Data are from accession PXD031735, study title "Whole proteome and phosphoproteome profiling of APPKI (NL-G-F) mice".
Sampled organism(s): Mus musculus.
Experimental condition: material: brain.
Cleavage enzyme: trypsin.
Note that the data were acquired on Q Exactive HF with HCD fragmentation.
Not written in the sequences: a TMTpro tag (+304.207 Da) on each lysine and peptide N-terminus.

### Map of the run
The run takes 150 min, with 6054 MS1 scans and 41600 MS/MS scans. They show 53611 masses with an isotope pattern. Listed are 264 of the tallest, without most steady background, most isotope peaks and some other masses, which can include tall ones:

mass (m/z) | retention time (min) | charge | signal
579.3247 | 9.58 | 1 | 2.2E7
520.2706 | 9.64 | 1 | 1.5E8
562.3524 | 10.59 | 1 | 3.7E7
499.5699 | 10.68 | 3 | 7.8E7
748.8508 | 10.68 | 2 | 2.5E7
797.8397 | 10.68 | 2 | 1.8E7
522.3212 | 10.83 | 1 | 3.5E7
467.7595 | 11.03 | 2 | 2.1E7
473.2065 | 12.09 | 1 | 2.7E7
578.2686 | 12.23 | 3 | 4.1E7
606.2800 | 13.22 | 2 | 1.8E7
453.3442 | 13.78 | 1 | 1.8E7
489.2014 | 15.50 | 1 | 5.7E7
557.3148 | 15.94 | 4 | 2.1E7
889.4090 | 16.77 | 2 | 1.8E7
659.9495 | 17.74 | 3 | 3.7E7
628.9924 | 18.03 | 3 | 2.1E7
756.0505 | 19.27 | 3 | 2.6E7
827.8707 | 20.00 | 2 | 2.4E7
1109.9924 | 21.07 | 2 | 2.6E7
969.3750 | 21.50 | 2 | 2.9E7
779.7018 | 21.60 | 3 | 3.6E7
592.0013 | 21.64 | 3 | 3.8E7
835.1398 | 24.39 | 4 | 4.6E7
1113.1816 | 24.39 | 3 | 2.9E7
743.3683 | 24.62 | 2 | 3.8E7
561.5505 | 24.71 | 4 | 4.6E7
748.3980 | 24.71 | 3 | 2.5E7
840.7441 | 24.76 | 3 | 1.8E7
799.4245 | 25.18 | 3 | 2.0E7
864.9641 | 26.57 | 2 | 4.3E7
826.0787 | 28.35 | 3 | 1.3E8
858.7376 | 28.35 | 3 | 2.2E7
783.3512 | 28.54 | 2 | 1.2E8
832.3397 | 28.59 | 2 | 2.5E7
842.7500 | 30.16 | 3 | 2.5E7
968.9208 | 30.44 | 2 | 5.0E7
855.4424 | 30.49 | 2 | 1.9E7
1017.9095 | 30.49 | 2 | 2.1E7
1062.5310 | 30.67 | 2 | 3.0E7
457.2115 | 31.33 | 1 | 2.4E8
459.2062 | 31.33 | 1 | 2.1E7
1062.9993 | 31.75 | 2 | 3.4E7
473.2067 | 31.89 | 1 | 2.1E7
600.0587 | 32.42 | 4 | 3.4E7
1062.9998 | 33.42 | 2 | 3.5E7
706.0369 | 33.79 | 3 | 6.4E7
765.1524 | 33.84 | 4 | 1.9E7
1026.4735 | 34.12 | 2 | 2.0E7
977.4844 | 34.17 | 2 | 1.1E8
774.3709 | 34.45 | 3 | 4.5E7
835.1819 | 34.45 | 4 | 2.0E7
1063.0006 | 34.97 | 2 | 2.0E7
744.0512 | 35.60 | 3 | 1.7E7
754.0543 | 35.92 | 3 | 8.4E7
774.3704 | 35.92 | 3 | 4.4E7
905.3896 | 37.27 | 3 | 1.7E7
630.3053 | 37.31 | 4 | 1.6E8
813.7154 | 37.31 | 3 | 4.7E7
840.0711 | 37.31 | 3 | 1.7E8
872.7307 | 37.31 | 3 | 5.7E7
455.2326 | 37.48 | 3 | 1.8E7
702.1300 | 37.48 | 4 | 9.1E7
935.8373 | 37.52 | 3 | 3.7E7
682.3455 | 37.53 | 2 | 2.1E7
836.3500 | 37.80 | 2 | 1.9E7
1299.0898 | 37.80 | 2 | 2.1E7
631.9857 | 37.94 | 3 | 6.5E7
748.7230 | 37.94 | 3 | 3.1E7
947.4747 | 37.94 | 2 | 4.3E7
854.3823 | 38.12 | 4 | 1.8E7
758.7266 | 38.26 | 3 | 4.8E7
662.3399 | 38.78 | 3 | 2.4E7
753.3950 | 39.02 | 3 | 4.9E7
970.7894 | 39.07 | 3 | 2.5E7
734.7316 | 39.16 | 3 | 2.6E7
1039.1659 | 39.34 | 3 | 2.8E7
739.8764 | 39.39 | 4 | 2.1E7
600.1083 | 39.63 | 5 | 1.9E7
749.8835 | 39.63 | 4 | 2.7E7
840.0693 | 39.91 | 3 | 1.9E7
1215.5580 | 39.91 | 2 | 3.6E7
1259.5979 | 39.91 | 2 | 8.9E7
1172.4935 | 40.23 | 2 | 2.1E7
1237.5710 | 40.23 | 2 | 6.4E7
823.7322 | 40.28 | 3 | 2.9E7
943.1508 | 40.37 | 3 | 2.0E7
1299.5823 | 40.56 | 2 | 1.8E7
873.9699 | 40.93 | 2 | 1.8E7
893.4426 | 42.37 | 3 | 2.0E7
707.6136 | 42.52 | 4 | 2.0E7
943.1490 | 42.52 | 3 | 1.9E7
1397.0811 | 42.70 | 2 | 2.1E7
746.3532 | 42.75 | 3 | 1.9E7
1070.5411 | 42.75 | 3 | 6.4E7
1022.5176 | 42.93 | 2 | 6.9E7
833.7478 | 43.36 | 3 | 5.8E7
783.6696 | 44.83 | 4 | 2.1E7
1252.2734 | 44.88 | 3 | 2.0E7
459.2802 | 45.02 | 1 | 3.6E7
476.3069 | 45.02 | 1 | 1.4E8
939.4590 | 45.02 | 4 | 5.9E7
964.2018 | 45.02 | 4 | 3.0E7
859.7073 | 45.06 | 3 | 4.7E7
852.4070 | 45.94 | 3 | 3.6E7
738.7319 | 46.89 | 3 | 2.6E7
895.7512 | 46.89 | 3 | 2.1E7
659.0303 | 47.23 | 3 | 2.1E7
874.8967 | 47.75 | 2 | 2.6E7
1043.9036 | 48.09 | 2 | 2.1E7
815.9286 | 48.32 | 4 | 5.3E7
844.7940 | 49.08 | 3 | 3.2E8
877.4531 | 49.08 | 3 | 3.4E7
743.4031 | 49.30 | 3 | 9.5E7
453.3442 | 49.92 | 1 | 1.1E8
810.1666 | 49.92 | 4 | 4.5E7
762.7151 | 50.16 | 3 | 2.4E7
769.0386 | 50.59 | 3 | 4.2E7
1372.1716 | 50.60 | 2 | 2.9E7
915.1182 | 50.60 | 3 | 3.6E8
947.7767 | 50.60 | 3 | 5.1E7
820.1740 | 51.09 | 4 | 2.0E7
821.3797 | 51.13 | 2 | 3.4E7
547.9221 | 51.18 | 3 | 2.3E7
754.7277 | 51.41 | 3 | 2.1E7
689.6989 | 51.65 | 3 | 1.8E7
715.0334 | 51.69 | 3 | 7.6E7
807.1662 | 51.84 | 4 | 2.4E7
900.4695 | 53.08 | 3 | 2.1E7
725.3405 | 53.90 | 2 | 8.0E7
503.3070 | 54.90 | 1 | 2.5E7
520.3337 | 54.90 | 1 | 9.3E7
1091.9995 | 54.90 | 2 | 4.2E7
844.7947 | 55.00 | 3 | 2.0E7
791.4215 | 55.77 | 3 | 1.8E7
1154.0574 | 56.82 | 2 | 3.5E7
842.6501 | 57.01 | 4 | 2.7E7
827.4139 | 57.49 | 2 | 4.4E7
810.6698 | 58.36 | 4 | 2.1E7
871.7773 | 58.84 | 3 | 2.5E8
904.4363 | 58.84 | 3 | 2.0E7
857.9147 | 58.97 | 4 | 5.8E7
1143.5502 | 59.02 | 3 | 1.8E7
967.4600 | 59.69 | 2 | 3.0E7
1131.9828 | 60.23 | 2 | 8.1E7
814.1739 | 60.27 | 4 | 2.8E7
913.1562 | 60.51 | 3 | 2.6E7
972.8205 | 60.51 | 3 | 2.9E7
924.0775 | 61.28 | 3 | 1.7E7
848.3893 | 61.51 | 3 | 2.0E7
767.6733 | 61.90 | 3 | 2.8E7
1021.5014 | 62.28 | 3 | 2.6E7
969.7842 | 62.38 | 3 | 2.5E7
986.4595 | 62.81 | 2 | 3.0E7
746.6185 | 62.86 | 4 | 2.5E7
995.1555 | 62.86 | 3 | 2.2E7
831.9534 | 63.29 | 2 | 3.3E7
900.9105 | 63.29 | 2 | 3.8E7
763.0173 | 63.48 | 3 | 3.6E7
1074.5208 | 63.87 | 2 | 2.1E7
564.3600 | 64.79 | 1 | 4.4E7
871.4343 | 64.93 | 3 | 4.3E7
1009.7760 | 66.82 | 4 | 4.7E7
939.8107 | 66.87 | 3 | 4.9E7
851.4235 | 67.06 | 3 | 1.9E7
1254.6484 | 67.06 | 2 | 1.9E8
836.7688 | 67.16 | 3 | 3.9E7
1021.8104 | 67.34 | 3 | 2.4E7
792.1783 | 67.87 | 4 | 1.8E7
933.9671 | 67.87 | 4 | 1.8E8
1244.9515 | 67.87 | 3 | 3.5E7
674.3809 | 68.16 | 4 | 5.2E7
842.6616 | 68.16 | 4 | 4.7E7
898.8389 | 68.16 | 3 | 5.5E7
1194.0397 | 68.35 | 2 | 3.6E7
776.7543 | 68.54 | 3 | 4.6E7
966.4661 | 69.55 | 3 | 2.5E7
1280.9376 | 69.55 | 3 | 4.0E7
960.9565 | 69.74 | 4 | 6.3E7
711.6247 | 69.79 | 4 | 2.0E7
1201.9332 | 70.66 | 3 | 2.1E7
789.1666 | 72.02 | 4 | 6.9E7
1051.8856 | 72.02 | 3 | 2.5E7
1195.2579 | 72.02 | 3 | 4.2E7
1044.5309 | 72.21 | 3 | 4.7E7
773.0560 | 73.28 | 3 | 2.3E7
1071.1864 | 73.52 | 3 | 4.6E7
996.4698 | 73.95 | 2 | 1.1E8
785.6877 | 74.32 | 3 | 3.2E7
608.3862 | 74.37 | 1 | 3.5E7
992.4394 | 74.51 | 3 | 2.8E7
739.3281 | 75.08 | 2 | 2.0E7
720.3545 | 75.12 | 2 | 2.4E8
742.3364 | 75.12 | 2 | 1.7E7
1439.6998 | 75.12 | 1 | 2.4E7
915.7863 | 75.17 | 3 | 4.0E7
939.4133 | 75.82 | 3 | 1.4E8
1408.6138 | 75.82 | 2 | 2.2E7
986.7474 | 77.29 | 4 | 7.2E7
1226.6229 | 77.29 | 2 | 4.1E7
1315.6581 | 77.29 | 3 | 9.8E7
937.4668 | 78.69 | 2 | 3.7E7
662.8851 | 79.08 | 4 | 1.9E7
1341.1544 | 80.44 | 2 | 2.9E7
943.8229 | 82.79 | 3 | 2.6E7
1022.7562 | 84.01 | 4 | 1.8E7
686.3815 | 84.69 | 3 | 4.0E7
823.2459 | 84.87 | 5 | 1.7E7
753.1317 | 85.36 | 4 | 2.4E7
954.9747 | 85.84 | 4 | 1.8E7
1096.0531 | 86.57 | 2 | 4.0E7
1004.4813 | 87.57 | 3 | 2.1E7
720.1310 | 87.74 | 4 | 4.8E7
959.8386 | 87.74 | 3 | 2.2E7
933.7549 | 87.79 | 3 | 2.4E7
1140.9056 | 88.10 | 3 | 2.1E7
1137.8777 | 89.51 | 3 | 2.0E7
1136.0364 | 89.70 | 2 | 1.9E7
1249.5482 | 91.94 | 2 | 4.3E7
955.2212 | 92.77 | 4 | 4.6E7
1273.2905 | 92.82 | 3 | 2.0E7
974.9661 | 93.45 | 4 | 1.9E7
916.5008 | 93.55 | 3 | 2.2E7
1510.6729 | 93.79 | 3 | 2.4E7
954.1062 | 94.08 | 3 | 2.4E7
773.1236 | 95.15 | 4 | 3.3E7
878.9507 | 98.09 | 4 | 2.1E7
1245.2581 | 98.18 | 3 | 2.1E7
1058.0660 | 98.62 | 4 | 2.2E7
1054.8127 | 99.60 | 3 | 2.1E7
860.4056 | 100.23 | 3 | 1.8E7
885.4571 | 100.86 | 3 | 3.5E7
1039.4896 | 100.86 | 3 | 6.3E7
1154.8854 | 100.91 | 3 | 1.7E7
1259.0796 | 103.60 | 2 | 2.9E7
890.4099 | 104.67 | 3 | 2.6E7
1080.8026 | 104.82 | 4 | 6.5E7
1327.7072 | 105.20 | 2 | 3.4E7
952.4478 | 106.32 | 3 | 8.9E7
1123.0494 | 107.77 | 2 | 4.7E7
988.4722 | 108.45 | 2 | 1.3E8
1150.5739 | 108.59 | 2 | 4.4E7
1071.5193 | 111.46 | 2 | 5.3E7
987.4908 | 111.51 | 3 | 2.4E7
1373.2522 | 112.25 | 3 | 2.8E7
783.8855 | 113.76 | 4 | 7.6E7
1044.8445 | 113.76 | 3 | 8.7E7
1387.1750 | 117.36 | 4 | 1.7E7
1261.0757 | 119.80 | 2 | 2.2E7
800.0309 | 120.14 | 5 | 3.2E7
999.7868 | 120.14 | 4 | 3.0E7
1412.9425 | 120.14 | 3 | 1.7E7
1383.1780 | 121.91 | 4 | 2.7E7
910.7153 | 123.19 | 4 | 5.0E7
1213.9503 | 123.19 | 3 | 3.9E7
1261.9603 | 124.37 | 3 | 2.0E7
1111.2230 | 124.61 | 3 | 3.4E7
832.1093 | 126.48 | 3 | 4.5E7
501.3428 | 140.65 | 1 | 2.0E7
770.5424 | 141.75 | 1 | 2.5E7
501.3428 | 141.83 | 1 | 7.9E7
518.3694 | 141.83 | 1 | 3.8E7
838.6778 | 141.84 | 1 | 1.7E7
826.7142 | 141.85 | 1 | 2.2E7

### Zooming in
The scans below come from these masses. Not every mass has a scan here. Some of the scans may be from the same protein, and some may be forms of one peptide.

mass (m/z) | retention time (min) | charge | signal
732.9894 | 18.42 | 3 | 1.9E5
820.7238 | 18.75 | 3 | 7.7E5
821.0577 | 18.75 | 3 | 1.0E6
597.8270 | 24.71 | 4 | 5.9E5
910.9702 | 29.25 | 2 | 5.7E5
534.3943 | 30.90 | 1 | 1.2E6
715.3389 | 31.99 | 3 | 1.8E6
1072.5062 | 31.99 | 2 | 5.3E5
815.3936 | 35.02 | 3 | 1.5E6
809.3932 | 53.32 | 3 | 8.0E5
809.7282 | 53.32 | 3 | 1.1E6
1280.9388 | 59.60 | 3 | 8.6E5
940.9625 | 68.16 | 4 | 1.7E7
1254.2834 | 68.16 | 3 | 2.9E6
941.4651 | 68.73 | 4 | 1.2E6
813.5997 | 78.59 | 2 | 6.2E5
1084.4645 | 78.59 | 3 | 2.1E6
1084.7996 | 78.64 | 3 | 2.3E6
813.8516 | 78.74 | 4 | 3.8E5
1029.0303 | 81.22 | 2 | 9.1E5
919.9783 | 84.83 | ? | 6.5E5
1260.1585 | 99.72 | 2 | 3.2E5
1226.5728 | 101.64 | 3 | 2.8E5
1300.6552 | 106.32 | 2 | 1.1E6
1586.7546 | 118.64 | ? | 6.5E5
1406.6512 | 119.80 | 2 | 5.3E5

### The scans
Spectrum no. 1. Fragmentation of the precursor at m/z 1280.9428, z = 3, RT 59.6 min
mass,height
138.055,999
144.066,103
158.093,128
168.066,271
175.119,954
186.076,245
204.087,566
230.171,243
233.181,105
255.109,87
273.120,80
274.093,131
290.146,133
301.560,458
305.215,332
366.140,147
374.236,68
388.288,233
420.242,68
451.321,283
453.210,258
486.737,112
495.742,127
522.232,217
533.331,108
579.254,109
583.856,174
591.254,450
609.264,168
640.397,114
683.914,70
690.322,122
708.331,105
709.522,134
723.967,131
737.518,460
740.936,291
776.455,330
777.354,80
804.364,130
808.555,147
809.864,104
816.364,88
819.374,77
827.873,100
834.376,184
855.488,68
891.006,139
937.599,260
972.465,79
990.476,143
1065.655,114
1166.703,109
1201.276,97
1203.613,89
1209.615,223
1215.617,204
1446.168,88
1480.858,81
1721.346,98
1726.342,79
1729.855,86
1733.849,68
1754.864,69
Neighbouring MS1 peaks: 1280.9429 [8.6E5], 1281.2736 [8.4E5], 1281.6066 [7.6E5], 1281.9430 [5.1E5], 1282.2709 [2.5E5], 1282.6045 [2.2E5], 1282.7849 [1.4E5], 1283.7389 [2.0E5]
Putative peptide: KAEGATLSNATGAVESTS[+79.9663]QAGDRGSVSS[+79.9663]YDR (confidence 0.35); alternatively KAEGATLSNATGAVES[+79.9663]TSQAGDRGSVSS[+79.9663]YDR (confidence 0.25); alternatively KAEGATLSNATGAVESTSQAGDRGS[+79.9663]VSS[+79.9663]YDR (confidence 0.20); alternatively KAEGATLSNATGAVEST[+79.9663]SQAGDRGSVSS[+79.9663]YDR (confidence 0.10)
Localization is not certain.
From: Protein kinase C and casein kinase substrate in neurons protein 1 (Pacsin1, Q61644)
Ion assignments (best match): 158.093 y1-NH3; 175.119 y1; 273.120 y2-NH3; 290.146 y2; 305.215 whole tag; 453.210 y3; 522.232 y4-H3PO4; 533.331 b5^2+; 583.856 b6^2+; 609.264 y5-H3PO4; 640.397 b7^2+; 683.914 b8^2+; 690.322 y13-H3PO4^2+; 708.331 y6-H3PO4; 709.522 a1; 737.518 b1; 740.936 b9^2+; 776.455 b10^2+; 808.555 b2; 855.488 b12^2+; 891.006 b13^2+; 937.599 b3; 1065.655 b5; 1166.703 b6; 1480.858 b9

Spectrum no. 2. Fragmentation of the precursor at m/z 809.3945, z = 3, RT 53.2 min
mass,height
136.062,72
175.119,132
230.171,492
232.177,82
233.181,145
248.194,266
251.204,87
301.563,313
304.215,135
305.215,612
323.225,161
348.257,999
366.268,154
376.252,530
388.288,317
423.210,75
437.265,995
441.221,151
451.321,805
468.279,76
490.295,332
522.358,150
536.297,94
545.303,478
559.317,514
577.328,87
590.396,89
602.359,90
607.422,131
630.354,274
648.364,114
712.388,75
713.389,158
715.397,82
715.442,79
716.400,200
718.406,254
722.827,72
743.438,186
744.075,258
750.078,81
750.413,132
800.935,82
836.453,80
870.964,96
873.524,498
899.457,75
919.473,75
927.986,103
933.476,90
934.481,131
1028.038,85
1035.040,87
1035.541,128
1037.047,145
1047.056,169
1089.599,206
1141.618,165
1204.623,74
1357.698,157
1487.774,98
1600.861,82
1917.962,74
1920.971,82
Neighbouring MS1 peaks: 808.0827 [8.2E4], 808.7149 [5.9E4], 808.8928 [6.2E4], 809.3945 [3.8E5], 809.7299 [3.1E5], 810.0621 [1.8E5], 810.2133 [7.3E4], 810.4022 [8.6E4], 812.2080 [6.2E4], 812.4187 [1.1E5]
Putative peptide: ANS[+79.9663]ALS[+79.9663]LTDTDHERK (confidence 0.70); alternatively ANS[+79.9663]ALSLT[+79.9663]DTDHERK (confidence 0.25)
Localization is not certain.
From: Teneurin-1 (Tenm1, Q9WTS4)
Ion assignments (best match): 304.215 y2^2+; 305.215 whole tag; 348.257 a1; 376.252 b1; 423.210 int HER; 437.265 y4^2+; 451.321 y1; 490.295 b2; 536.297 y6-H2O^2+; 545.303 y6^2+; 559.317 b3-H3PO4; 590.396 y2-NH3; 607.422 y2; 630.354 b4-H3PO4; 743.438 b5-H3PO4; 800.935 y11-H3PO4^2+; 836.453 y12-H3PO4^2+; 873.524 y4; 1089.599 y6; 1204.623 y7; 1487.774 y10-H3PO4; 1600.861 y11-H3PO4

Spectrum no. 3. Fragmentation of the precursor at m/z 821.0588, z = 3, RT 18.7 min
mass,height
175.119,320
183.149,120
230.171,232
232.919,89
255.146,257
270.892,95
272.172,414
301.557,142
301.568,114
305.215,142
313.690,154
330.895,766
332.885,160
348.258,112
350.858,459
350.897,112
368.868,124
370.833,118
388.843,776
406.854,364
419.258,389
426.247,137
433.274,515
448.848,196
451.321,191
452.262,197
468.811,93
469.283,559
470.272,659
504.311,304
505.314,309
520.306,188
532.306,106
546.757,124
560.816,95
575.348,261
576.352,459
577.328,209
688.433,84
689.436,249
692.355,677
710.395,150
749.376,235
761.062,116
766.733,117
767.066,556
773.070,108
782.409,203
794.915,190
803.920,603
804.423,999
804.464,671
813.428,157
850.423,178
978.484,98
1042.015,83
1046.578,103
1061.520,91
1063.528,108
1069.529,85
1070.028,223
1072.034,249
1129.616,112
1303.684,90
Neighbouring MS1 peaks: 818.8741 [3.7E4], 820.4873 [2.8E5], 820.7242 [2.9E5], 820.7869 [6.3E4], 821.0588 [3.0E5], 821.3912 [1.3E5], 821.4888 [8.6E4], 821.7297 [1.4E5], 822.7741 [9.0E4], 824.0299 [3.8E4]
Putative peptide: NTGN[+0.9840]GTQSSM[+15.9949]GS[+79.9663]PLTRPTPR via the M+1 peak (confidence 0.90)
From: CLIP-associating protein 2 (Clasp2, Q8BRT1)
Ion assignments: 175.119 y1; 255.146 y2-NH3; 272.172 y2; 305.215 whole tag; 313.690 y5^2+; 419.258 b1; 452.262 y4-H2O; 469.283 y8^2+; 470.272 y4; 520.306 b2; 532.306 y10-H3PO4^2+; 577.328 b3; 692.355 b4; 710.395 y6-NH3; 749.376 b5; 850.423 b6; 978.484 b7

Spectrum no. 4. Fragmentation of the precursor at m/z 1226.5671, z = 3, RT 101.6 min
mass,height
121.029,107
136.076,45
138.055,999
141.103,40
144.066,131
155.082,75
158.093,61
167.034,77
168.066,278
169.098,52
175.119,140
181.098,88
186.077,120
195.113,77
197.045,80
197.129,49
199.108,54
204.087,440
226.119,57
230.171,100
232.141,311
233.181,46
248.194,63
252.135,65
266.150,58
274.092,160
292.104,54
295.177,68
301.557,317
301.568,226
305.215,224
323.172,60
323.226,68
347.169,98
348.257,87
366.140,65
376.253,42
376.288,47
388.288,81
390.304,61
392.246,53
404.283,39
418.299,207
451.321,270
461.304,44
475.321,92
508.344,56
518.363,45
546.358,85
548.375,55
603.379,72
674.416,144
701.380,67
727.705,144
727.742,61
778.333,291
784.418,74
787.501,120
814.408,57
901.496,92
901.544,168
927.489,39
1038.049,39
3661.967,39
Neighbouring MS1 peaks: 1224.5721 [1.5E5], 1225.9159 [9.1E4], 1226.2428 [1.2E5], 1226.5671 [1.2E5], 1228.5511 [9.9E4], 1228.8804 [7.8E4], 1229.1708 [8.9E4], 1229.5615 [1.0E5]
Putative peptide: LGAGALNPGS[+79.9663]YASLEDTSDKM[+15.9949]DGTASDDGR via the M+2 peak (confidence 0.25); alternatively LGAGALNPGSYASLEDTS[+79.9663]DKM[+15.9949]DGTASDDGR via the M+2 peak (confidence 0.20); alternatively LGAGALNPGSYAS[+79.9663]LEDTSDKM[+15.9949]DGTASDDGR via the M+2 peak (confidence 0.15); alternatively LGAGALNPGSYASLEDT[+79.9663]SDKM[+15.9949]DGTASDDGR via the M+2 peak (confidence 0.15)
Localization is not certain.
From: CLIP-associating protein 2 (Clasp2, Q8BRT1), if the peptide is right
Ion assignments (best match): 136.076 immonium Y; 158.093 y1-NH3; 175.119 y1; 232.141 y2; 305.215 whole tag; 347.169 y3; 390.304 a1; 418.299 b1; 475.321 b2; 518.363 a3; 546.358 b3; 603.379 b4; 674.416 b5; 778.333 y8; 787.501 b6; 901.544 b7

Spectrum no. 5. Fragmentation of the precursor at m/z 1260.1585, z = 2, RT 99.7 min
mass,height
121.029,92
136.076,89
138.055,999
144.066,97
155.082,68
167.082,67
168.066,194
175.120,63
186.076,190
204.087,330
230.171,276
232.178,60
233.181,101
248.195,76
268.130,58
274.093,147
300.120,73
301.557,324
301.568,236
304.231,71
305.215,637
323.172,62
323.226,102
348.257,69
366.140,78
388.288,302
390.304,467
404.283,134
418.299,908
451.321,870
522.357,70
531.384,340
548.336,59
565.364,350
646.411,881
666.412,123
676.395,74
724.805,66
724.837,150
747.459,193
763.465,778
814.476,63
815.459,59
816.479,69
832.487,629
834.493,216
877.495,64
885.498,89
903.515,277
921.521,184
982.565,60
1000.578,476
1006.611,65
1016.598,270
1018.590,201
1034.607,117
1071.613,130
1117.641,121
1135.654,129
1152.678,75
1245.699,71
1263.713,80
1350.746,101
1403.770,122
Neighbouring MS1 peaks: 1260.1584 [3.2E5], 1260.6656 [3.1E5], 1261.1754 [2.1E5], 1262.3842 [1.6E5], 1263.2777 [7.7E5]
Putative peptide: ILDTSSLTQSAPAS[+79.9663]PTNK (confidence 0.90)
From: Regulatory-associated protein of mTOR (Rptor, Q8K4Q0)
Ion assignments: 305.215 whole tag; 390.304 a1; 418.299 b1; 451.321 y1; 531.384 b2; 548.336 y2-NH3; 565.364 y2; 646.411 b3; 666.412 y3; 747.459 b4; 763.465 y4; 816.479 b5-H2O; 832.487 y5-H3PO4; 834.493 b5; 903.515 b6-H2O; 921.521 b6; 1000.578 y7-H3PO4; 1006.611 a7; 1016.598 b7-H2O; 1034.607 b7; 1071.613 y8-H3PO4; 1117.641 b8-H2O; 1135.654 b8; 1245.699 b9-H2O; 1263.713 b9; 1350.746 b10; 1403.770 b11-H2O

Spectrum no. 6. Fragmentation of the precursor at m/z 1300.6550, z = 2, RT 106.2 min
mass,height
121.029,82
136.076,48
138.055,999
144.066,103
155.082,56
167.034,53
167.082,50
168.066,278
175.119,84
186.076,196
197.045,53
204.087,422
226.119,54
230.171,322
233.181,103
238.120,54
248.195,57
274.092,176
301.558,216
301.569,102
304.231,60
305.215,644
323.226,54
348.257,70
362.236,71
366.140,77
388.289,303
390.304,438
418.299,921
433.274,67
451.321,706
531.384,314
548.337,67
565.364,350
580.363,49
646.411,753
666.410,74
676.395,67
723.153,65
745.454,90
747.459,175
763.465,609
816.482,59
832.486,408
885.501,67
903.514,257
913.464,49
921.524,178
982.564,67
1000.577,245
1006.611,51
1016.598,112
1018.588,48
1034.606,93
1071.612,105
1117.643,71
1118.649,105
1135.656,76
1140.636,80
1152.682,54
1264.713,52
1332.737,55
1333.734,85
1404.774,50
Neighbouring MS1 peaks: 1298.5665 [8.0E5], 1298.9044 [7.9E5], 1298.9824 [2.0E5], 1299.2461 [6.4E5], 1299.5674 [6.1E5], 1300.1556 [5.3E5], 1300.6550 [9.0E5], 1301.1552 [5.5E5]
Putative peptide: ILDTSSLTQS[+79.9663]APAS[+79.9663]PTNK via the M+1 peak (confidence 0.95)
From: Regulatory-associated protein of mTOR (Rptor, Q8K4Q0)
Ion assignments: 305.215 whole tag; 390.304 a1; 418.299 b1; 451.321 y1; 531.384 b2; 548.337 y2-NH3; 565.364 y2; 646.411 b3; 666.410 y3; 745.454 y4-H2O; 747.459 b4; 763.465 y4; 816.482 b5-H2O; 832.486 y5-H3PO4; 903.514 b6-H2O; 921.524 b6; 1000.577 y7-H3PO4; 1006.611 a7; 1016.598 b7-H2O; 1034.606 b7; 1071.612 y8-H3PO4; 1117.643 b8-H2O; 1118.649 b8-H2O iso1; 1135.656 b8; 1332.737 b10-H3PO4; 1333.734 b10-H3PO4 iso1

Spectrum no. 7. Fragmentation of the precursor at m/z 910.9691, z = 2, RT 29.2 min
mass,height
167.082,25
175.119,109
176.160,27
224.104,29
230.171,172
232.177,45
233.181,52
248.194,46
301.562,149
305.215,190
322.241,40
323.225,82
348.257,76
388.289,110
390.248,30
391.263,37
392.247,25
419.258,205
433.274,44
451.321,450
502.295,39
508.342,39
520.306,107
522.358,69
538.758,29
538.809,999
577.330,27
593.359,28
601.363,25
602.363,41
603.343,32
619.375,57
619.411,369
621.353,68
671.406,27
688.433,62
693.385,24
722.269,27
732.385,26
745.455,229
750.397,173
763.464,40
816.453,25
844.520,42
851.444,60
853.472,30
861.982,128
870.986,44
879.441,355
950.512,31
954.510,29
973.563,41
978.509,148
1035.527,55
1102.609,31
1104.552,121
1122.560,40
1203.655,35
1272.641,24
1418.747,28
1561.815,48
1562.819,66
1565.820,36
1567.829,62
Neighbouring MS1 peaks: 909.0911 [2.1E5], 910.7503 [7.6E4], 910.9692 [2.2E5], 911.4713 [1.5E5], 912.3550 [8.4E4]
Putative peptide: NTTEEVGS[+79.9663]PAK (confidence 0.99)
From: Terminal uridylyltransferase 7 (Tut7, Q5BLK4)
Ion assignments: 305.215 whole tag; 391.263 a1; 419.258 b1; 451.321 y1; 502.295 b2-H2O; 520.306 b2; 522.358 y2; 593.359 a3; 603.343 b3-H2O; 619.411 y3; 621.353 b3; 688.433 y4-H3PO4; 732.385 b4-H2O; 745.455 y5-H3PO4; 750.397 b4; 844.520 y6-H3PO4; 851.444 a5; 861.982 precursor-H3PO4^2+; 879.441 b5; 950.512 a6; 973.563 y7-H3PO4; 978.509 b6; 1035.527 b7; 1102.609 y8-H3PO4; 1104.552 b8-H3PO4; 1203.655 y9-H3PO4; 1272.641 b10-H3PO4

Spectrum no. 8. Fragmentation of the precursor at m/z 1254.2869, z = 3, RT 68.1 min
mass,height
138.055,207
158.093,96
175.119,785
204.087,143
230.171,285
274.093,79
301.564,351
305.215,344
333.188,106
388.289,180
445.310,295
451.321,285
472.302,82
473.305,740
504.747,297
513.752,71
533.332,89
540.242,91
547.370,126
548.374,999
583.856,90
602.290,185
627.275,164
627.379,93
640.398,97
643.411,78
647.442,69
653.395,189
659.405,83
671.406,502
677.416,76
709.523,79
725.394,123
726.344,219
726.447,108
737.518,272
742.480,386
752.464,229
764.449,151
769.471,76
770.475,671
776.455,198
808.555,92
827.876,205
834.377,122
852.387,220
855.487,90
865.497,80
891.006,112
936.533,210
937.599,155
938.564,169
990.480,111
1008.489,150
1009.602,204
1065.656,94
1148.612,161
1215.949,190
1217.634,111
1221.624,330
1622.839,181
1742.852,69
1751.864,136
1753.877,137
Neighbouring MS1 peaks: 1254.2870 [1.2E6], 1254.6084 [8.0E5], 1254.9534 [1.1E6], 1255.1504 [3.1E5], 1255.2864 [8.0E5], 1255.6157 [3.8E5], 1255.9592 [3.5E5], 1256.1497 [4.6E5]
Putative peptide: KAEGATLSNATGAVESTSQAGDRGS[+79.9663]VSSYDR (confidence 0.95)
From: Protein kinase C and casein kinase substrate in neurons protein 1 (Pacsin1, Q61644)
Ion assignments: 158.093 y1-NH3; 175.119 y1; 305.215 whole tag; 504.747 y9-H3PO4^2+; 533.332 b5^2+; 540.242 y4; 583.856 b6^2+; 627.275 y5; 640.398 b7^2+; 709.523 a1; 726.344 y6; 737.518 b1; 776.455 b10^2+; 808.555 b2; 827.876 y16-H3PO4^2+; 852.387 y8-H3PO4; 855.487 b12^2+; 891.006 b13^2+; 937.599 b3; 1008.489 y9-H3PO4; 1065.656 b5; 1221.624 precursor-H3PO4^3+

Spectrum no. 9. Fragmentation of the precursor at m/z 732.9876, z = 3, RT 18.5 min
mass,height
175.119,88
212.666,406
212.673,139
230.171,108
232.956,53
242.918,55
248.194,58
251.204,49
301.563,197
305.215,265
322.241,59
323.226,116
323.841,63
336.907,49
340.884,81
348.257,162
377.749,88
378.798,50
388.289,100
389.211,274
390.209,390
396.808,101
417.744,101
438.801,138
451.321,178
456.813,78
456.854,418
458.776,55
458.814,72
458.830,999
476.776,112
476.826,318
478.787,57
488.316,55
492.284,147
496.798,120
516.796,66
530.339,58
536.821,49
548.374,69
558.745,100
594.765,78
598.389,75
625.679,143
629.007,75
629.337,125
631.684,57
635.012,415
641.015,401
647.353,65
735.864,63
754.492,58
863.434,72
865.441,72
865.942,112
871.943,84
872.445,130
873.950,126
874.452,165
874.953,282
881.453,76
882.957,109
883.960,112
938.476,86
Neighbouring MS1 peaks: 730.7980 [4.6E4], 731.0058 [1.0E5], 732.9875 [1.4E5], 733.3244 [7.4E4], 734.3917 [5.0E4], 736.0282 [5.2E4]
Putative peptide: S[+79.9663]RS[+79.9663]HS[+79.9663]DNDRFK (confidence 0.45)
From: Serine/arginine-rich splicing factor 10 (Srsf10, Q9R0U0), if the peptide is right
Ion assignments: 305.215 whole tag; 377.749 y3^2+; 451.321 y1; 492.284 y5^2+; 530.339 b2-H3PO4; 598.389 y2; 754.492 y3

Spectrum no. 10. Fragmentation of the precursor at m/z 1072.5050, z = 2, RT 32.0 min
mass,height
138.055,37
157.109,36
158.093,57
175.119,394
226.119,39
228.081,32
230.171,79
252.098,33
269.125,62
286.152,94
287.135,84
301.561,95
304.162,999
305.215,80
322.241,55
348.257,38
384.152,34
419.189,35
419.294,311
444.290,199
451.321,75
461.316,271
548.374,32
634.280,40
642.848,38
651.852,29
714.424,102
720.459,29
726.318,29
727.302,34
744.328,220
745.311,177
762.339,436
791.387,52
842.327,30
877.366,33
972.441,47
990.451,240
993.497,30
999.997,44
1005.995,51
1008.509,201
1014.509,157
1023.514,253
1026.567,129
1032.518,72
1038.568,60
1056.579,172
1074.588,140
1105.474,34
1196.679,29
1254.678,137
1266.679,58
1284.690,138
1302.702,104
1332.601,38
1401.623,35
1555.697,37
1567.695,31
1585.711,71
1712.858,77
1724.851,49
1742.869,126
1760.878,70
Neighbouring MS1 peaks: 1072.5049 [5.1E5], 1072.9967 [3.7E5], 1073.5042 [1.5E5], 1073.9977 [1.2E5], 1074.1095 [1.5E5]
Putative peptide: RPSS[+79.9663]LNDLDQSQDER (confidence 0.85); alternatively RPS[+79.9663]SLNDLDQSQDER (confidence 0.15)
Localization is not certain.
From: Janus kinase and microtubule-interacting protein 3 (Jakmip3, Q5DTN8)
Ion assignments (best match): 157.109 y1-H2O; 158.093 y1-NH3; 175.119 y1; 286.152 y2-H2O; 287.135 y2-NH3; 304.162 y2; 305.215 whole tag; 419.189 y3; 461.316 b1; 634.280 y5; 642.848 b9-H3PO4^2+; 714.424 b4-H3PO4; 744.328 y6-H2O; 745.311 y6-NH3; 762.339 y6; 877.366 y7; 972.441 y8-H2O; 990.451 y8; 1023.514 precursor-H3PO4^2+; 1056.579 b7-H3PO4; 1105.474 y9; 1284.690 b9-H3PO4; 1332.601 y11; 1401.623 y12-H3PO4; 1585.711 y14-H3PO4; 1742.869 b13-H3PO4

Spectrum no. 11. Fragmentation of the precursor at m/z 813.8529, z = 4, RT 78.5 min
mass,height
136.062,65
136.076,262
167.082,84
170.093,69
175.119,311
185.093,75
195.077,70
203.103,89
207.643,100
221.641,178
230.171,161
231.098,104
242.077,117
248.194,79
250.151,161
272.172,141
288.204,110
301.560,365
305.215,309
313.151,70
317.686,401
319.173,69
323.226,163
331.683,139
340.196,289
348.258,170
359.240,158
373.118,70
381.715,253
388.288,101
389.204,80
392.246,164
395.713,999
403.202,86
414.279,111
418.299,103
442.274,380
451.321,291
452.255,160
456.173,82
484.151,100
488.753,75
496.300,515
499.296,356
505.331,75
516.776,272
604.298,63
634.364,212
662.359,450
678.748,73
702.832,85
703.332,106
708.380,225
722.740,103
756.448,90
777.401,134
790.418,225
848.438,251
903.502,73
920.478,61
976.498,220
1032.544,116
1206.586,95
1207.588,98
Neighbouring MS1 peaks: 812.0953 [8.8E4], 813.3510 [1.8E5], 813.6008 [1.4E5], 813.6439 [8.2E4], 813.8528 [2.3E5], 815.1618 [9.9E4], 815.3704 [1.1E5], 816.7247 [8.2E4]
Putative peptide: HGYQLEMGS[+79.9663]DVDTETEGAAS[+79.9663]PDHALR via the M+2 peak (confidence 0.95); alternatively HGYQLEMGSDVDT[+79.9663]ETEGAAS[+79.9663]PDHALR via the M+2 peak (confidence 0.05)
Localization is not certain.
From: Teneurin-1 (Tenm1, Q9WTS4)
Ion assignments (best match): 136.076 immonium Y; 175.119 y1; 203.103 int TE-CO; 221.641 b1^2+; 231.098 int TE; 250.151 b2^2+; 288.204 y2; 305.215 whole tag; 331.683 b3^2+; 359.240 y3; 389.204 y7-H3PO4^2+; 395.713 b4^2+; 414.279 a1; 442.274 b1; 452.255 b5^2+; 488.753 y10-H3PO4^2+; 496.300 y4; 499.296 b2; 516.776 b6^2+; 634.364 a3; 662.359 b3; 702.832 b10-H3PO4^2+; 703.332 b10-H3PO4^2+ iso1; 708.380 y6; 777.401 y7-H3PO4; 790.418 b4; 848.438 y8-H3PO4; 903.502 b5; 976.498 y10-H3PO4; 1032.544 b6; 1206.586 y12-H3PO4; 1207.588 y12-H3PO4 iso1

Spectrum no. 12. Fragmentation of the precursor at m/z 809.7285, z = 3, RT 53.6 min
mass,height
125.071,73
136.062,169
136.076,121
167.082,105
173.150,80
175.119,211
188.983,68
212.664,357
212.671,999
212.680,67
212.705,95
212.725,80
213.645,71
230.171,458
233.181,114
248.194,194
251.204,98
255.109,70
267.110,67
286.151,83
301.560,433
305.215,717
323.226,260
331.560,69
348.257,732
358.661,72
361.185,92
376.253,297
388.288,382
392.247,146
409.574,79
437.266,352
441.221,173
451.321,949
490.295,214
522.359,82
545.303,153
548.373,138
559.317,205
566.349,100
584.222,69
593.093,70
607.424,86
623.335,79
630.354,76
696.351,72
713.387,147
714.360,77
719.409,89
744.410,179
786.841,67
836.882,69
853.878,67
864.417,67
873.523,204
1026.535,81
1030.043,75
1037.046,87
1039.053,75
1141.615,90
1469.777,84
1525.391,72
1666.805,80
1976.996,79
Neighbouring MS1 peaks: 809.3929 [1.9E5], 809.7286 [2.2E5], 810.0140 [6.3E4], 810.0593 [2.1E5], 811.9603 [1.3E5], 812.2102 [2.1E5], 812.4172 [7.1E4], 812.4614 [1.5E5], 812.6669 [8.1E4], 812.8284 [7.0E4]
Putative peptide: ANS[+79.9663]ALS[+79.9663]LTDTDHERK via the M+1 peak (confidence 0.75); alternatively ANS[+79.9663]ALSLT[+79.9663]DTDHERK via the M+1 peak (confidence 0.15)
Localization is not certain.
From: Teneurin-1 (Tenm1, Q9WTS4)
Ion assignments (best match): 305.215 whole tag; 348.257 a1; 376.253 b1; 437.266 y4^2+; 451.321 y1; 490.295 b2; 545.303 y6^2+; 559.317 b3-H3PO4; 607.424 y2; 630.354 b4-H3PO4; 873.523 y4

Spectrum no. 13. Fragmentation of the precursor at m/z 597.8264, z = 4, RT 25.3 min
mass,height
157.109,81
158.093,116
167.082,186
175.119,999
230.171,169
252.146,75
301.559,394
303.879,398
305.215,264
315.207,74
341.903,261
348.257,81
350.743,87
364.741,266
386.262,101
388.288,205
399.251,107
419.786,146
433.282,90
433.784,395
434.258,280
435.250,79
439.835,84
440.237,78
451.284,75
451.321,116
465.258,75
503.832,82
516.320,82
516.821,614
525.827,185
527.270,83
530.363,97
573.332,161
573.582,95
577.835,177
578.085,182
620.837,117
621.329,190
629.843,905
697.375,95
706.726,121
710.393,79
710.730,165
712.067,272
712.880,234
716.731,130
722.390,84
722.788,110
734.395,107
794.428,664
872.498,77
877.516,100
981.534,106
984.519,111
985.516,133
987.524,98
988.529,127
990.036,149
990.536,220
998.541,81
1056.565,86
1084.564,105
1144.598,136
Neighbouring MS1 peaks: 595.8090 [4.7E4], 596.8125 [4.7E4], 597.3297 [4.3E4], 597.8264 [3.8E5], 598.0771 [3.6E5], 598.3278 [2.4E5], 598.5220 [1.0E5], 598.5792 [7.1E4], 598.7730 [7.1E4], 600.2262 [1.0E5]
Putative peptide: EKPS[+79.9663]PPGGRPGLSQHR (confidence 0.99)
From: Adhesion G protein-coupled receptor B2 (Adgrb2, Q8CGM1)
Ion assignments: 157.109 y1-H2O; 158.093 y1-NH3; 175.119 y1; 305.215 whole tag; 433.784 b2^2+; 434.258 b1; 440.237 y3; 465.258 int PPGGR; 516.821 b4-H3PO4^2+; 527.270 y4; 530.363 int KP; 573.332 precursor-H3PO4^4+; 573.582 precursor-H3PO4^4+ iso1; 620.837 y12-H2O^2+; 621.329 y12-NH3^2+; 629.843 y12^2+; 697.375 y6; 712.880 y14-H3PO4^2+; 794.428 y7; 1144.598 y11-NH3

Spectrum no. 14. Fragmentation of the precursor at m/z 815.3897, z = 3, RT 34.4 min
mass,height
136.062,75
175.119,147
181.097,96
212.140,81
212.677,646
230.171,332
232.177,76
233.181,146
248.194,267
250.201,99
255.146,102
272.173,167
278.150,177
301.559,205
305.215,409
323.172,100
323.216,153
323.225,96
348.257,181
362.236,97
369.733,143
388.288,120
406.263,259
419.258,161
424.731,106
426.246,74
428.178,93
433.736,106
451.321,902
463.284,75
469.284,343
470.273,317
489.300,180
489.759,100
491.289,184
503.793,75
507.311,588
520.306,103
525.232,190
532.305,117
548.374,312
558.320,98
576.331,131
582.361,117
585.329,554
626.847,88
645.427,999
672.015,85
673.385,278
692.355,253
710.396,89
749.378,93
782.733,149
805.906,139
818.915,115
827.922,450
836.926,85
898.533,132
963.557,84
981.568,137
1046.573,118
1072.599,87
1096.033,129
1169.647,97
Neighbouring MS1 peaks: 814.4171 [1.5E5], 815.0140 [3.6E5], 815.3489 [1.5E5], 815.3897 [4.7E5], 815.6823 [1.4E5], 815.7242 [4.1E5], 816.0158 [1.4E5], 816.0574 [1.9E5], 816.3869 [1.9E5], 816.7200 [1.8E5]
Putative peptide: NTGNGTQSSMGS[+79.9663]PLTRPTPR via the M+1 peak (confidence 0.55); alternatively NT[+79.9663]GN[+0.9840]GTQSSMGSPLTRPTPR (confidence 0.10)
From: CLIP-associating protein 2 (Clasp2, Q8BRT1), if the peptide is right
Ion assignments (best match): 175.119 y1; 255.146 y2-NH3; 272.173 y2; 305.215 whole tag; 419.258 b1; 469.284 y8^2+; 470.273 y4; 503.793 y9-H3PO4^2+; 520.306 b2; 532.305 y10-H3PO4^2+; 710.396 y6-NH3; 827.922 y16-H3PO4^2+

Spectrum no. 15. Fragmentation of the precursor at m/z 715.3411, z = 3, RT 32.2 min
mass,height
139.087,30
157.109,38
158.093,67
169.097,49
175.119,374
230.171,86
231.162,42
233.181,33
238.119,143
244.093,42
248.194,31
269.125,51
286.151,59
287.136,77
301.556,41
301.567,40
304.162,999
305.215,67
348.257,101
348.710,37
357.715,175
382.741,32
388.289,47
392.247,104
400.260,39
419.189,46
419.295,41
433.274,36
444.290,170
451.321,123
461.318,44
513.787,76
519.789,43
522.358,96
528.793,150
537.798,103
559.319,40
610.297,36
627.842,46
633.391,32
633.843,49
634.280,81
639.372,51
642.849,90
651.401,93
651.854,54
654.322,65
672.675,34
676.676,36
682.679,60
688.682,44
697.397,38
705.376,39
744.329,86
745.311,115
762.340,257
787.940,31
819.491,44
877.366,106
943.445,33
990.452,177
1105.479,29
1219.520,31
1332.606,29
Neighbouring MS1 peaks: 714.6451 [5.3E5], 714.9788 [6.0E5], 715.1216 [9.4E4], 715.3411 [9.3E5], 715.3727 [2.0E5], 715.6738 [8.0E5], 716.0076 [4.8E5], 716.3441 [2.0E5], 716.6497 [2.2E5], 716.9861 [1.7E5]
The same neutral mass as scan 10, in a different charge state and at about the same time. The peaks in common include that scan's y2, y3, y5, y6, y7, y8, y9 and y11.
Putative peptide: RPSS[+79.9663]LNDLDQSQDER (confidence 0.65); alternatively RPS[+79.9663]SLNDLDQSQDER (confidence 0.30)
Localization is not certain.
From: Janus kinase and microtubule-interacting protein 3 (Jakmip3, Q5DTN8)
Ion assignments (best match): 157.109 y1-H2O; 158.093 y1-NH3; 175.119 y1; 231.162 b1^2+; 244.093 int DQ; 286.151 y2-H2O; 287.136 y2-NH3; 304.162 y2; 305.215 whole tag; 357.715 b4-H3PO4^2+; 419.189 y3; 461.318 b1; 528.793 b7-H3PO4^2+; 634.280 y5; 642.849 b9-H3PO4^2+; 682.679 precursor-H3PO4^3+; 744.329 y6-H2O; 745.311 y6-NH3; 762.340 y6; 877.366 y7; 990.452 y8; 1105.479 y9; 1219.520 y10; 1332.606 y11

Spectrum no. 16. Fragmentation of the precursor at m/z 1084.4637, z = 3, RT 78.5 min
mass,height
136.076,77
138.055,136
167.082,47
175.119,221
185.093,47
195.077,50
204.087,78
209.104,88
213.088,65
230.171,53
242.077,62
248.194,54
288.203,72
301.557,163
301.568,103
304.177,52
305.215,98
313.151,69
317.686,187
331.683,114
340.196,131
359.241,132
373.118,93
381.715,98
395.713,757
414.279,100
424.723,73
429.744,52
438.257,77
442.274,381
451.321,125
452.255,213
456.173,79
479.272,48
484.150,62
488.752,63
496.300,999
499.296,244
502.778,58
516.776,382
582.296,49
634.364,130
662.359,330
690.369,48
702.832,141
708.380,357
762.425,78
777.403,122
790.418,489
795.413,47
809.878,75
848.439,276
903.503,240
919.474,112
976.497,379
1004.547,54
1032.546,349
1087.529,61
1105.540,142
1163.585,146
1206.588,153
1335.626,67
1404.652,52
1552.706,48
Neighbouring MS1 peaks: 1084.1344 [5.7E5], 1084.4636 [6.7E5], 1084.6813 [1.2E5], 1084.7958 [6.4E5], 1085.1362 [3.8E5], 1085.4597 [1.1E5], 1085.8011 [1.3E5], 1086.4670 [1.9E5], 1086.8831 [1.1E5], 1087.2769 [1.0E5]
Putative peptide: HGYQLEMGS[+79.9663]DVDTETEGAAS[+79.9663]PDHALR via the M+1 peak (confidence 0.99)
From: Teneurin-1 (Tenm1, Q9WTS4)
Ion assignments: 136.076 immonium Y; 175.119 y1; 185.093 int PD-CO; 209.104 int HA; 213.088 int PD; 288.203 y2; 305.215 whole tag; 331.683 b3^2+; 359.241 y3; 395.713 b4^2+; 414.279 a1; 424.723 y8-H3PO4^2+; 442.274 b1; 452.255 b5^2+; 479.272 y4-NH3; 488.752 y10-H3PO4^2+; 496.300 y4; 499.296 b2; 516.776 b6^2+; 582.296 b7^2+; 634.364 a3; 662.359 b3; 690.369 y6-H2O; 702.832 b10-H3PO4^2+; 708.380 y6; 762.425 a4; 777.403 y7-H3PO4; 790.418 b4; 809.878 b12-H3PO4^2+; 848.439 y8-H3PO4; 903.503 b5; 919.474 y9-H3PO4; 976.497 y10-H3PO4; 1004.547 a6; 1032.546 b6; 1105.540 y11-H3PO4; 1163.585 b7; 1206.588 y12-H3PO4; 1335.626 y13-H3PO4; 1404.652 b10-H3PO4

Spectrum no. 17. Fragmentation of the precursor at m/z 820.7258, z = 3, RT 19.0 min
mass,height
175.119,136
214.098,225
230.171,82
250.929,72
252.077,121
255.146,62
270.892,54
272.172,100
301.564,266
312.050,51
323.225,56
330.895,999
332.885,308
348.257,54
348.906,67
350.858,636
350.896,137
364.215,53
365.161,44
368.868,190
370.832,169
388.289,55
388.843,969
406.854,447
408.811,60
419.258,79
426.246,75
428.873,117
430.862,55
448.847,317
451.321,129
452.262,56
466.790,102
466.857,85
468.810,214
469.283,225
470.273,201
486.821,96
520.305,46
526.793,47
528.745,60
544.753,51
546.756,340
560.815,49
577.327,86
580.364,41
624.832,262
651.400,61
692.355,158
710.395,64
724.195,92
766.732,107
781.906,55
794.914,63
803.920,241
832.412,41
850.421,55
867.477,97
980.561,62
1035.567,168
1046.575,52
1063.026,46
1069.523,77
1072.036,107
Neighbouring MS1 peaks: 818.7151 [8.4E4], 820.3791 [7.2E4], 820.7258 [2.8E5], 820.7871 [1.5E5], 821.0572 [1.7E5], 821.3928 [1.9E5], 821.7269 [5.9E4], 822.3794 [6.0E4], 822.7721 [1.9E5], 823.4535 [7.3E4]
Putative peptide: NTGN[+0.9840]GT[+79.9663]QSSM[+15.9949]GSPLTRPTPR (confidence 0.85)
From: CLIP-associating protein 2 (Clasp2, Q8BRT1)
Ion assignments: 175.119 y1; 255.146 y2-NH3; 272.172 y2; 364.215 y6^2+; 419.258 b1; 452.262 y4-H2O; 469.283 y8^2+; 470.273 y4; 520.305 b2; 577.327 b3; 692.355 b4; 710.395 y6-NH3; 832.412 b6-H3PO4

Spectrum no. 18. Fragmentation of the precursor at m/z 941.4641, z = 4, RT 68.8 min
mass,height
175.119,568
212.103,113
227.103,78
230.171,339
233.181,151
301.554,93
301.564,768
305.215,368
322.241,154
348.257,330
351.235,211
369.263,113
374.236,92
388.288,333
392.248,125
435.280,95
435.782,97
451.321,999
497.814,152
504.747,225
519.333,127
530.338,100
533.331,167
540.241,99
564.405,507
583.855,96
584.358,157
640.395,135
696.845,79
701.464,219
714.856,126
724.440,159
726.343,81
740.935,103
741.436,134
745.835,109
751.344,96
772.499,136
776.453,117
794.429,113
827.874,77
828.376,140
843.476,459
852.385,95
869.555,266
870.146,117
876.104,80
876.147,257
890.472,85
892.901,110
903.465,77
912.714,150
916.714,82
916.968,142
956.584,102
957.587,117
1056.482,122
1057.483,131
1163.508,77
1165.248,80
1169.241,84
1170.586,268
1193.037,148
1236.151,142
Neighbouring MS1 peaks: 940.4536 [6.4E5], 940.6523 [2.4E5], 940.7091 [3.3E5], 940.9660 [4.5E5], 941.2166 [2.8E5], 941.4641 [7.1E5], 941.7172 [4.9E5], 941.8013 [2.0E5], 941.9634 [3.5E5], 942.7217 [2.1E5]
Putative peptide: KAEGATLSNATGAVESTSQAGDRGS[+79.9663]VSSYDR via the M+2 peak (confidence 0.80); alternatively KAEGATLSNATGAVESTSQAGDRGSVS[+79.9663]SYDR via the M+2 peak (confidence 0.05)
Localization is not certain.
From: Protein kinase C and casein kinase substrate in neurons protein 1 (Pacsin1, Q61644)
Ion assignments (best match): 175.119 y1; 305.215 whole tag; 369.263 b1^2+; 497.814 b4^2+; 504.747 y9-H3PO4^2+; 533.331 b5^2+; 540.241 y4; 583.855 b6^2+; 584.358 b6^2+ iso1; 640.395 b7^2+; 726.343 y6; 740.935 b9^2+; 741.436 b9^2+ iso1; 776.453 b10^2+; 827.874 y16-H3PO4^2+; 828.376 y16-H3PO4^2+ iso1; 852.385 y8-H3PO4; 1056.482 y21-H3PO4^2+

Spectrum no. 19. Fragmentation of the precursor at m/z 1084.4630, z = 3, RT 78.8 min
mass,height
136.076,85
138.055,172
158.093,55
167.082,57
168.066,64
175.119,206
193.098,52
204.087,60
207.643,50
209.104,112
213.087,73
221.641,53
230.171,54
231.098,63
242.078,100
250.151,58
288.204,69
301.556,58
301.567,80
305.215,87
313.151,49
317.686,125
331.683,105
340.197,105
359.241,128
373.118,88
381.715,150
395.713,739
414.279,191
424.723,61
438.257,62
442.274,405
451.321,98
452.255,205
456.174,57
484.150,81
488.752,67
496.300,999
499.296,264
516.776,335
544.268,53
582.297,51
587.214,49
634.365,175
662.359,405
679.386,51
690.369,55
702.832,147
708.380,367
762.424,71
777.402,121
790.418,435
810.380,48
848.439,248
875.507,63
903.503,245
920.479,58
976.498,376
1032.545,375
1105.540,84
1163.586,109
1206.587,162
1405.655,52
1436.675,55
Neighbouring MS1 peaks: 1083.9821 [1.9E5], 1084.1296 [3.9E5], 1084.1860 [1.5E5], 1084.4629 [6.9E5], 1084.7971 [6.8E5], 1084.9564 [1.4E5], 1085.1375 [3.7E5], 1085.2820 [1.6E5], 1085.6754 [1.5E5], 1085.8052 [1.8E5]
Putative peptide: HGYQLEMGS[+79.9663]DVDTETEGAAS[+79.9663]PDHALR via the M+1 peak (confidence 0.99)
From: Teneurin-1 (Tenm1, Q9WTS4)
Ion assignments: 136.076 immonium Y; 158.093 y1-NH3; 175.119 y1; 209.104 int HA; 213.087 int PD; 221.641 b1^2+; 231.098 int TE; 250.151 b2^2+; 288.204 y2; 305.215 whole tag; 331.683 b3^2+; 359.241 y3; 395.713 b4^2+; 414.279 a1; 424.723 y8-H3PO4^2+; 442.274 b1; 452.255 b5^2+; 488.752 y10-H3PO4^2+; 496.300 y4; 499.296 b2; 516.776 b6^2+; 582.297 b7^2+; 634.365 a3; 662.359 b3; 690.369 y6-H2O; 702.832 b10-H3PO4^2+; 708.380 y6; 762.424 a4; 777.402 y7-H3PO4; 790.418 b4; 848.439 y8-H3PO4; 875.507 a5; 903.503 b5; 976.498 y10-H3PO4; 1032.545 b6; 1105.540 y11-H3PO4; 1163.586 b7; 1206.587 y12-H3PO4; 1436.675 y14-H3PO4

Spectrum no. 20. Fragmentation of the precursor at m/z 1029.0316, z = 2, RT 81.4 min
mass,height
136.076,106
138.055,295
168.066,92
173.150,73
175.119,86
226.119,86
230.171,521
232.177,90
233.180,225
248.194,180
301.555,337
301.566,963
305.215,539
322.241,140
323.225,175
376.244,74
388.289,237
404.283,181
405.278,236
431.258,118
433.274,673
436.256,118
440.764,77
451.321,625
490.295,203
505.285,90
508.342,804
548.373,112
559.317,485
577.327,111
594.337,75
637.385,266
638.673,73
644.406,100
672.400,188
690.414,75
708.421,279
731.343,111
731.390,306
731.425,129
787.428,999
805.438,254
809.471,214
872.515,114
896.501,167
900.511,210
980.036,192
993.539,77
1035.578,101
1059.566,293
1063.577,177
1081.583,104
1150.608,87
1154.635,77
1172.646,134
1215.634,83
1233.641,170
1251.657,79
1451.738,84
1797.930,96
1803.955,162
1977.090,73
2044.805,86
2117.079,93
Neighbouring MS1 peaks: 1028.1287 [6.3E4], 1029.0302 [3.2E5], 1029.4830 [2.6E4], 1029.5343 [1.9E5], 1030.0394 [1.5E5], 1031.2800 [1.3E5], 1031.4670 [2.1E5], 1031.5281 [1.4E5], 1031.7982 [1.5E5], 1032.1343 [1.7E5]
Putative peptide: QGS[+79.9663]LDIYSTAEGK (confidence 0.99)
From: SHC-transforming protein 3 (Shc3, Q61120)
Ion assignments: 136.076 immonium Y; 305.215 whole tag; 405.278 a1; 433.274 b1; 451.321 y1; 490.295 b2; 508.342 y2; 559.317 b3-H3PO4; 637.385 y3; 672.400 b4-H3PO4; 690.414 y4-H2O; 708.421 y4; 787.428 b5-H3PO4; 809.471 y5; 896.501 y6; 900.511 b6-H3PO4; 980.036 precursor-H3PO4^2+; 1059.566 y7; 1063.577 b7-H3PO4; 1150.608 b8-H3PO4; 1154.635 y8-H2O; 1172.646 y8; 1251.657 b9-H3PO4; 1451.738 b11-H3PO4

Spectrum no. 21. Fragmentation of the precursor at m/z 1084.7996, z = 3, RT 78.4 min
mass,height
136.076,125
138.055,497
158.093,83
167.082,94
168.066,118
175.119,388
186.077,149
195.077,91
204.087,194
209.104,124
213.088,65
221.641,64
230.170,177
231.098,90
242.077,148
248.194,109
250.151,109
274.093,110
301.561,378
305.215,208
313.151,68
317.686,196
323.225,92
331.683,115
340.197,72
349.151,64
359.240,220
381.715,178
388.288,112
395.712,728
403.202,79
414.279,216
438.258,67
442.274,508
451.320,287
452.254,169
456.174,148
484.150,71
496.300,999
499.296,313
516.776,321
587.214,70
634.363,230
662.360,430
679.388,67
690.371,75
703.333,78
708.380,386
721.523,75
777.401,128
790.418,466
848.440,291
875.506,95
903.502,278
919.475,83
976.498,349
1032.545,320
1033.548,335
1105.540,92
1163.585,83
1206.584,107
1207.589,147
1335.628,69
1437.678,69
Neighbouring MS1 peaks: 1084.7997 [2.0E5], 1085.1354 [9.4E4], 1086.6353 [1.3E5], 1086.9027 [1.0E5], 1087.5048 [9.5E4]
Putative peptide: HGYQLEMGS[+79.9663]DVDTETEGAAS[+79.9663]PDHALR via the M+2 peak (confidence 0.80); alternatively HGYQLEMGSDVDT[+79.9663]ETEGAAS[+79.9663]PDHALR via the M+2 peak (confidence 0.15)
Localization is not certain.
From: Teneurin-1 (Tenm1, Q9WTS4)
Ion assignments (best match): 136.076 immonium Y; 158.093 y1-NH3; 175.119 y1; 209.104 int HA; 213.088 int PD; 221.641 b1^2+; 231.098 int TE; 250.151 b2^2+; 305.215 whole tag; 331.683 b3^2+; 349.151 int GYQ; 359.240 y3; 395.712 b4^2+; 414.279 a1; 442.274 b1; 452.254 b5^2+; 496.300 y4; 499.296 b2; 516.776 b6^2+; 634.363 a3; 662.360 b3; 690.371 y6-H2O; 708.380 y6; 777.401 y7-H3PO4; 790.418 b4; 848.440 y8-H3PO4; 875.506 a5; 903.502 b5; 919.475 y9-H3PO4; 976.498 y10-H3PO4; 1032.545 b6; 1033.548 b6 iso1; 1105.540 y11-H3PO4; 1163.585 b7; 1206.584 y12-H3PO4; 1207.589 y12-H3PO4 iso1; 1335.628 y13-H3PO4

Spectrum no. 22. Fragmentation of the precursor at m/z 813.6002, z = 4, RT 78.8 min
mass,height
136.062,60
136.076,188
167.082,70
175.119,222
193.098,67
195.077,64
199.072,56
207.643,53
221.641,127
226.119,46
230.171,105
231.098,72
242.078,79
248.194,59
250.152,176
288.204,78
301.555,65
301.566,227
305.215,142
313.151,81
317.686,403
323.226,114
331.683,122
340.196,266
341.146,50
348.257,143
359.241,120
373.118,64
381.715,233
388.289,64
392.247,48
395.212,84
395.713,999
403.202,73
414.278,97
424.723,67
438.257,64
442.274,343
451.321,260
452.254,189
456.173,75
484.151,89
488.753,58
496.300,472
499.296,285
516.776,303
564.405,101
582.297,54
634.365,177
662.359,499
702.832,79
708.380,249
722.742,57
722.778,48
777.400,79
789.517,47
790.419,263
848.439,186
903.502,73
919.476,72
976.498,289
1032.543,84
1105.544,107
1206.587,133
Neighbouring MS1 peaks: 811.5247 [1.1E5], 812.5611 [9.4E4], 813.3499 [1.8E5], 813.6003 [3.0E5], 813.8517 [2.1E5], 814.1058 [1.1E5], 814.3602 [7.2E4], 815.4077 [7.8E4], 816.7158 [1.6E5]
Putative peptide: HGYQLEMGS[+79.9663]DVDTETEGAAS[+79.9663]PDHALR via the M+1 peak (confidence 0.95); alternatively HGYQLEMGSDVDT[+79.9663]ETEGAAS[+79.9663]PDHALR via the M+1 peak (confidence 0.05)
Localization is not certain.
From: Teneurin-1 (Tenm1, Q9WTS4)
Ion assignments (best match): 136.076 immonium Y; 175.119 y1; 221.641 b1^2+; 231.098 int TE; 250.152 b2^2+; 288.204 y2; 305.215 whole tag; 331.683 b3^2+; 359.241 y3; 395.713 b4^2+; 414.278 a1; 424.723 y8-H3PO4^2+; 442.274 b1; 452.254 b5^2+; 488.753 y10-H3PO4^2+; 496.300 y4; 499.296 b2; 516.776 b6^2+; 582.297 b7^2+; 634.365 a3; 662.359 b3; 702.832 b10-H3PO4^2+; 708.380 y6; 777.400 y7-H3PO4; 790.419 b4; 848.439 y8-H3PO4; 903.502 b5; 919.476 y9-H3PO4; 976.498 y10-H3PO4; 1032.543 b6; 1105.544 y11-H3PO4; 1206.587 y12-H3PO4

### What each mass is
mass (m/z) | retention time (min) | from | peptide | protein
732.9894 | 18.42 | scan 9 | S[+79.9663]RS[+79.9663]HS[+79.9663]DNDRFK (only a guess) | Srsf10, if the peptide is right
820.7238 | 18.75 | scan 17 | NTGN[+0.9840]GT[+79.9663]QSSM[+15.9949]GSPLTRPTPR | Clasp2
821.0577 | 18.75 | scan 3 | NTGN[+0.9840]GTQSSM[+15.9949]GS[+79.9663]PLTRPTPR via the M+1 peak | Clasp2
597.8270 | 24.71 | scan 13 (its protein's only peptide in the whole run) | EKPS[+79.9663]PPGGRPGLSQHR | Adgrb2 (rests on one peptide)
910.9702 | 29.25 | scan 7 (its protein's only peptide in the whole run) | NTTEEVGS[+79.9663]PAK | Tut7 (rests on one peptide)
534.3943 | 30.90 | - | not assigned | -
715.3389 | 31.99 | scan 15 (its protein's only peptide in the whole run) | RPSS[+79.9663]LNDLDQSQDER (site uncertain) | Jakmip3 (rests on one peptide)
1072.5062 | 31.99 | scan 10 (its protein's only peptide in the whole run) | RPSS[+79.9663]LNDLDQSQDER (site uncertain) | Jakmip3 (rests on one peptide)
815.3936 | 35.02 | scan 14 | NTGNGTQSSMGS[+79.9663]PLTRPTPR via the M+1 peak (uncertain) | Clasp2, if the peptide is right
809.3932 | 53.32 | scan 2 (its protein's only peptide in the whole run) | ANS[+79.9663]ALS[+79.9663]LTDTDHERK (site uncertain) | Tenm1 (rests on one peptide)
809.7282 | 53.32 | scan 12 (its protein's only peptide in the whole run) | ANS[+79.9663]ALS[+79.9663]LTDTDHERK via the M+1 peak (site uncertain) | Tenm1 (rests on one peptide)
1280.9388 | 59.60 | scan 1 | KAEGATLSNATGAVESTS[+79.9663]QAGDRGSVSS[+79.9663]YDR (site uncertain) | Pacsin1
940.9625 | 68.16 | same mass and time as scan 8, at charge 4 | KAEGATLSNATGAVESTSQAGDRGS[+79.9663]VSSYDR | Pacsin1
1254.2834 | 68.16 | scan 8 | KAEGATLSNATGAVESTSQAGDRGS[+79.9663]VSSYDR | Pacsin1
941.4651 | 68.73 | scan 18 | KAEGATLSNATGAVESTSQAGDRGS[+79.9663]VSSYDR via the M+2 peak (site uncertain) | Pacsin1
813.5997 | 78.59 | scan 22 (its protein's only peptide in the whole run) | HGYQLEMGS[+79.9663]DVDTETEGAAS[+79.9663]PDHALR via the M+1 peak (site uncertain) | Tenm1 (rests on one peptide)
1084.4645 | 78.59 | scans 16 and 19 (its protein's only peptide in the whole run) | HGYQLEMGS[+79.9663]DVDTETEGAAS[+79.9663]PDHALR via the M+1 peak | Tenm1 (rests on one peptide)
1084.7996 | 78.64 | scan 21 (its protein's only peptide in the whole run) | HGYQLEMGS[+79.9663]DVDTETEGAAS[+79.9663]PDHALR via the M+2 peak (site uncertain) | Tenm1 (rests on one peptide)
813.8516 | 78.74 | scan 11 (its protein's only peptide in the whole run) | HGYQLEMGS[+79.9663]DVDTETEGAAS[+79.9663]PDHALR via the M+2 peak (site uncertain) | Tenm1 (rests on one peptide)
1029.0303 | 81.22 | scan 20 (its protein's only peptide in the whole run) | QGS[+79.9663]LDIYSTAEGK | Shc3 (rests on one peptide)
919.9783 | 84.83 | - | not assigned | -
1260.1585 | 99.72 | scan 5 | ILDTSSLTQSAPAS[+79.9663]PTNK | Rptor
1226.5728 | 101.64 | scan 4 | LGAGALNPGS[+79.9663]YASLEDTSDKM[+15.9949]DGTASDDGR via the M+2 peak (only a guess) | Clasp2, if the peptide is right
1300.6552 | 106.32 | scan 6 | ILDTSSLTQS[+79.9663]APAS[+79.9663]PTNK via the M+1 peak | Rptor
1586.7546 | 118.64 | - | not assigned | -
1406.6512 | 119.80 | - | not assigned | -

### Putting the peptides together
- Scans 2, 11, 12, 16, 19, 21 and 22: 2 peptides of Teneurin-1 (Tenm1, Q9WTS4). These scans cover residues 97-122 and 140-154 of its 2731 residues.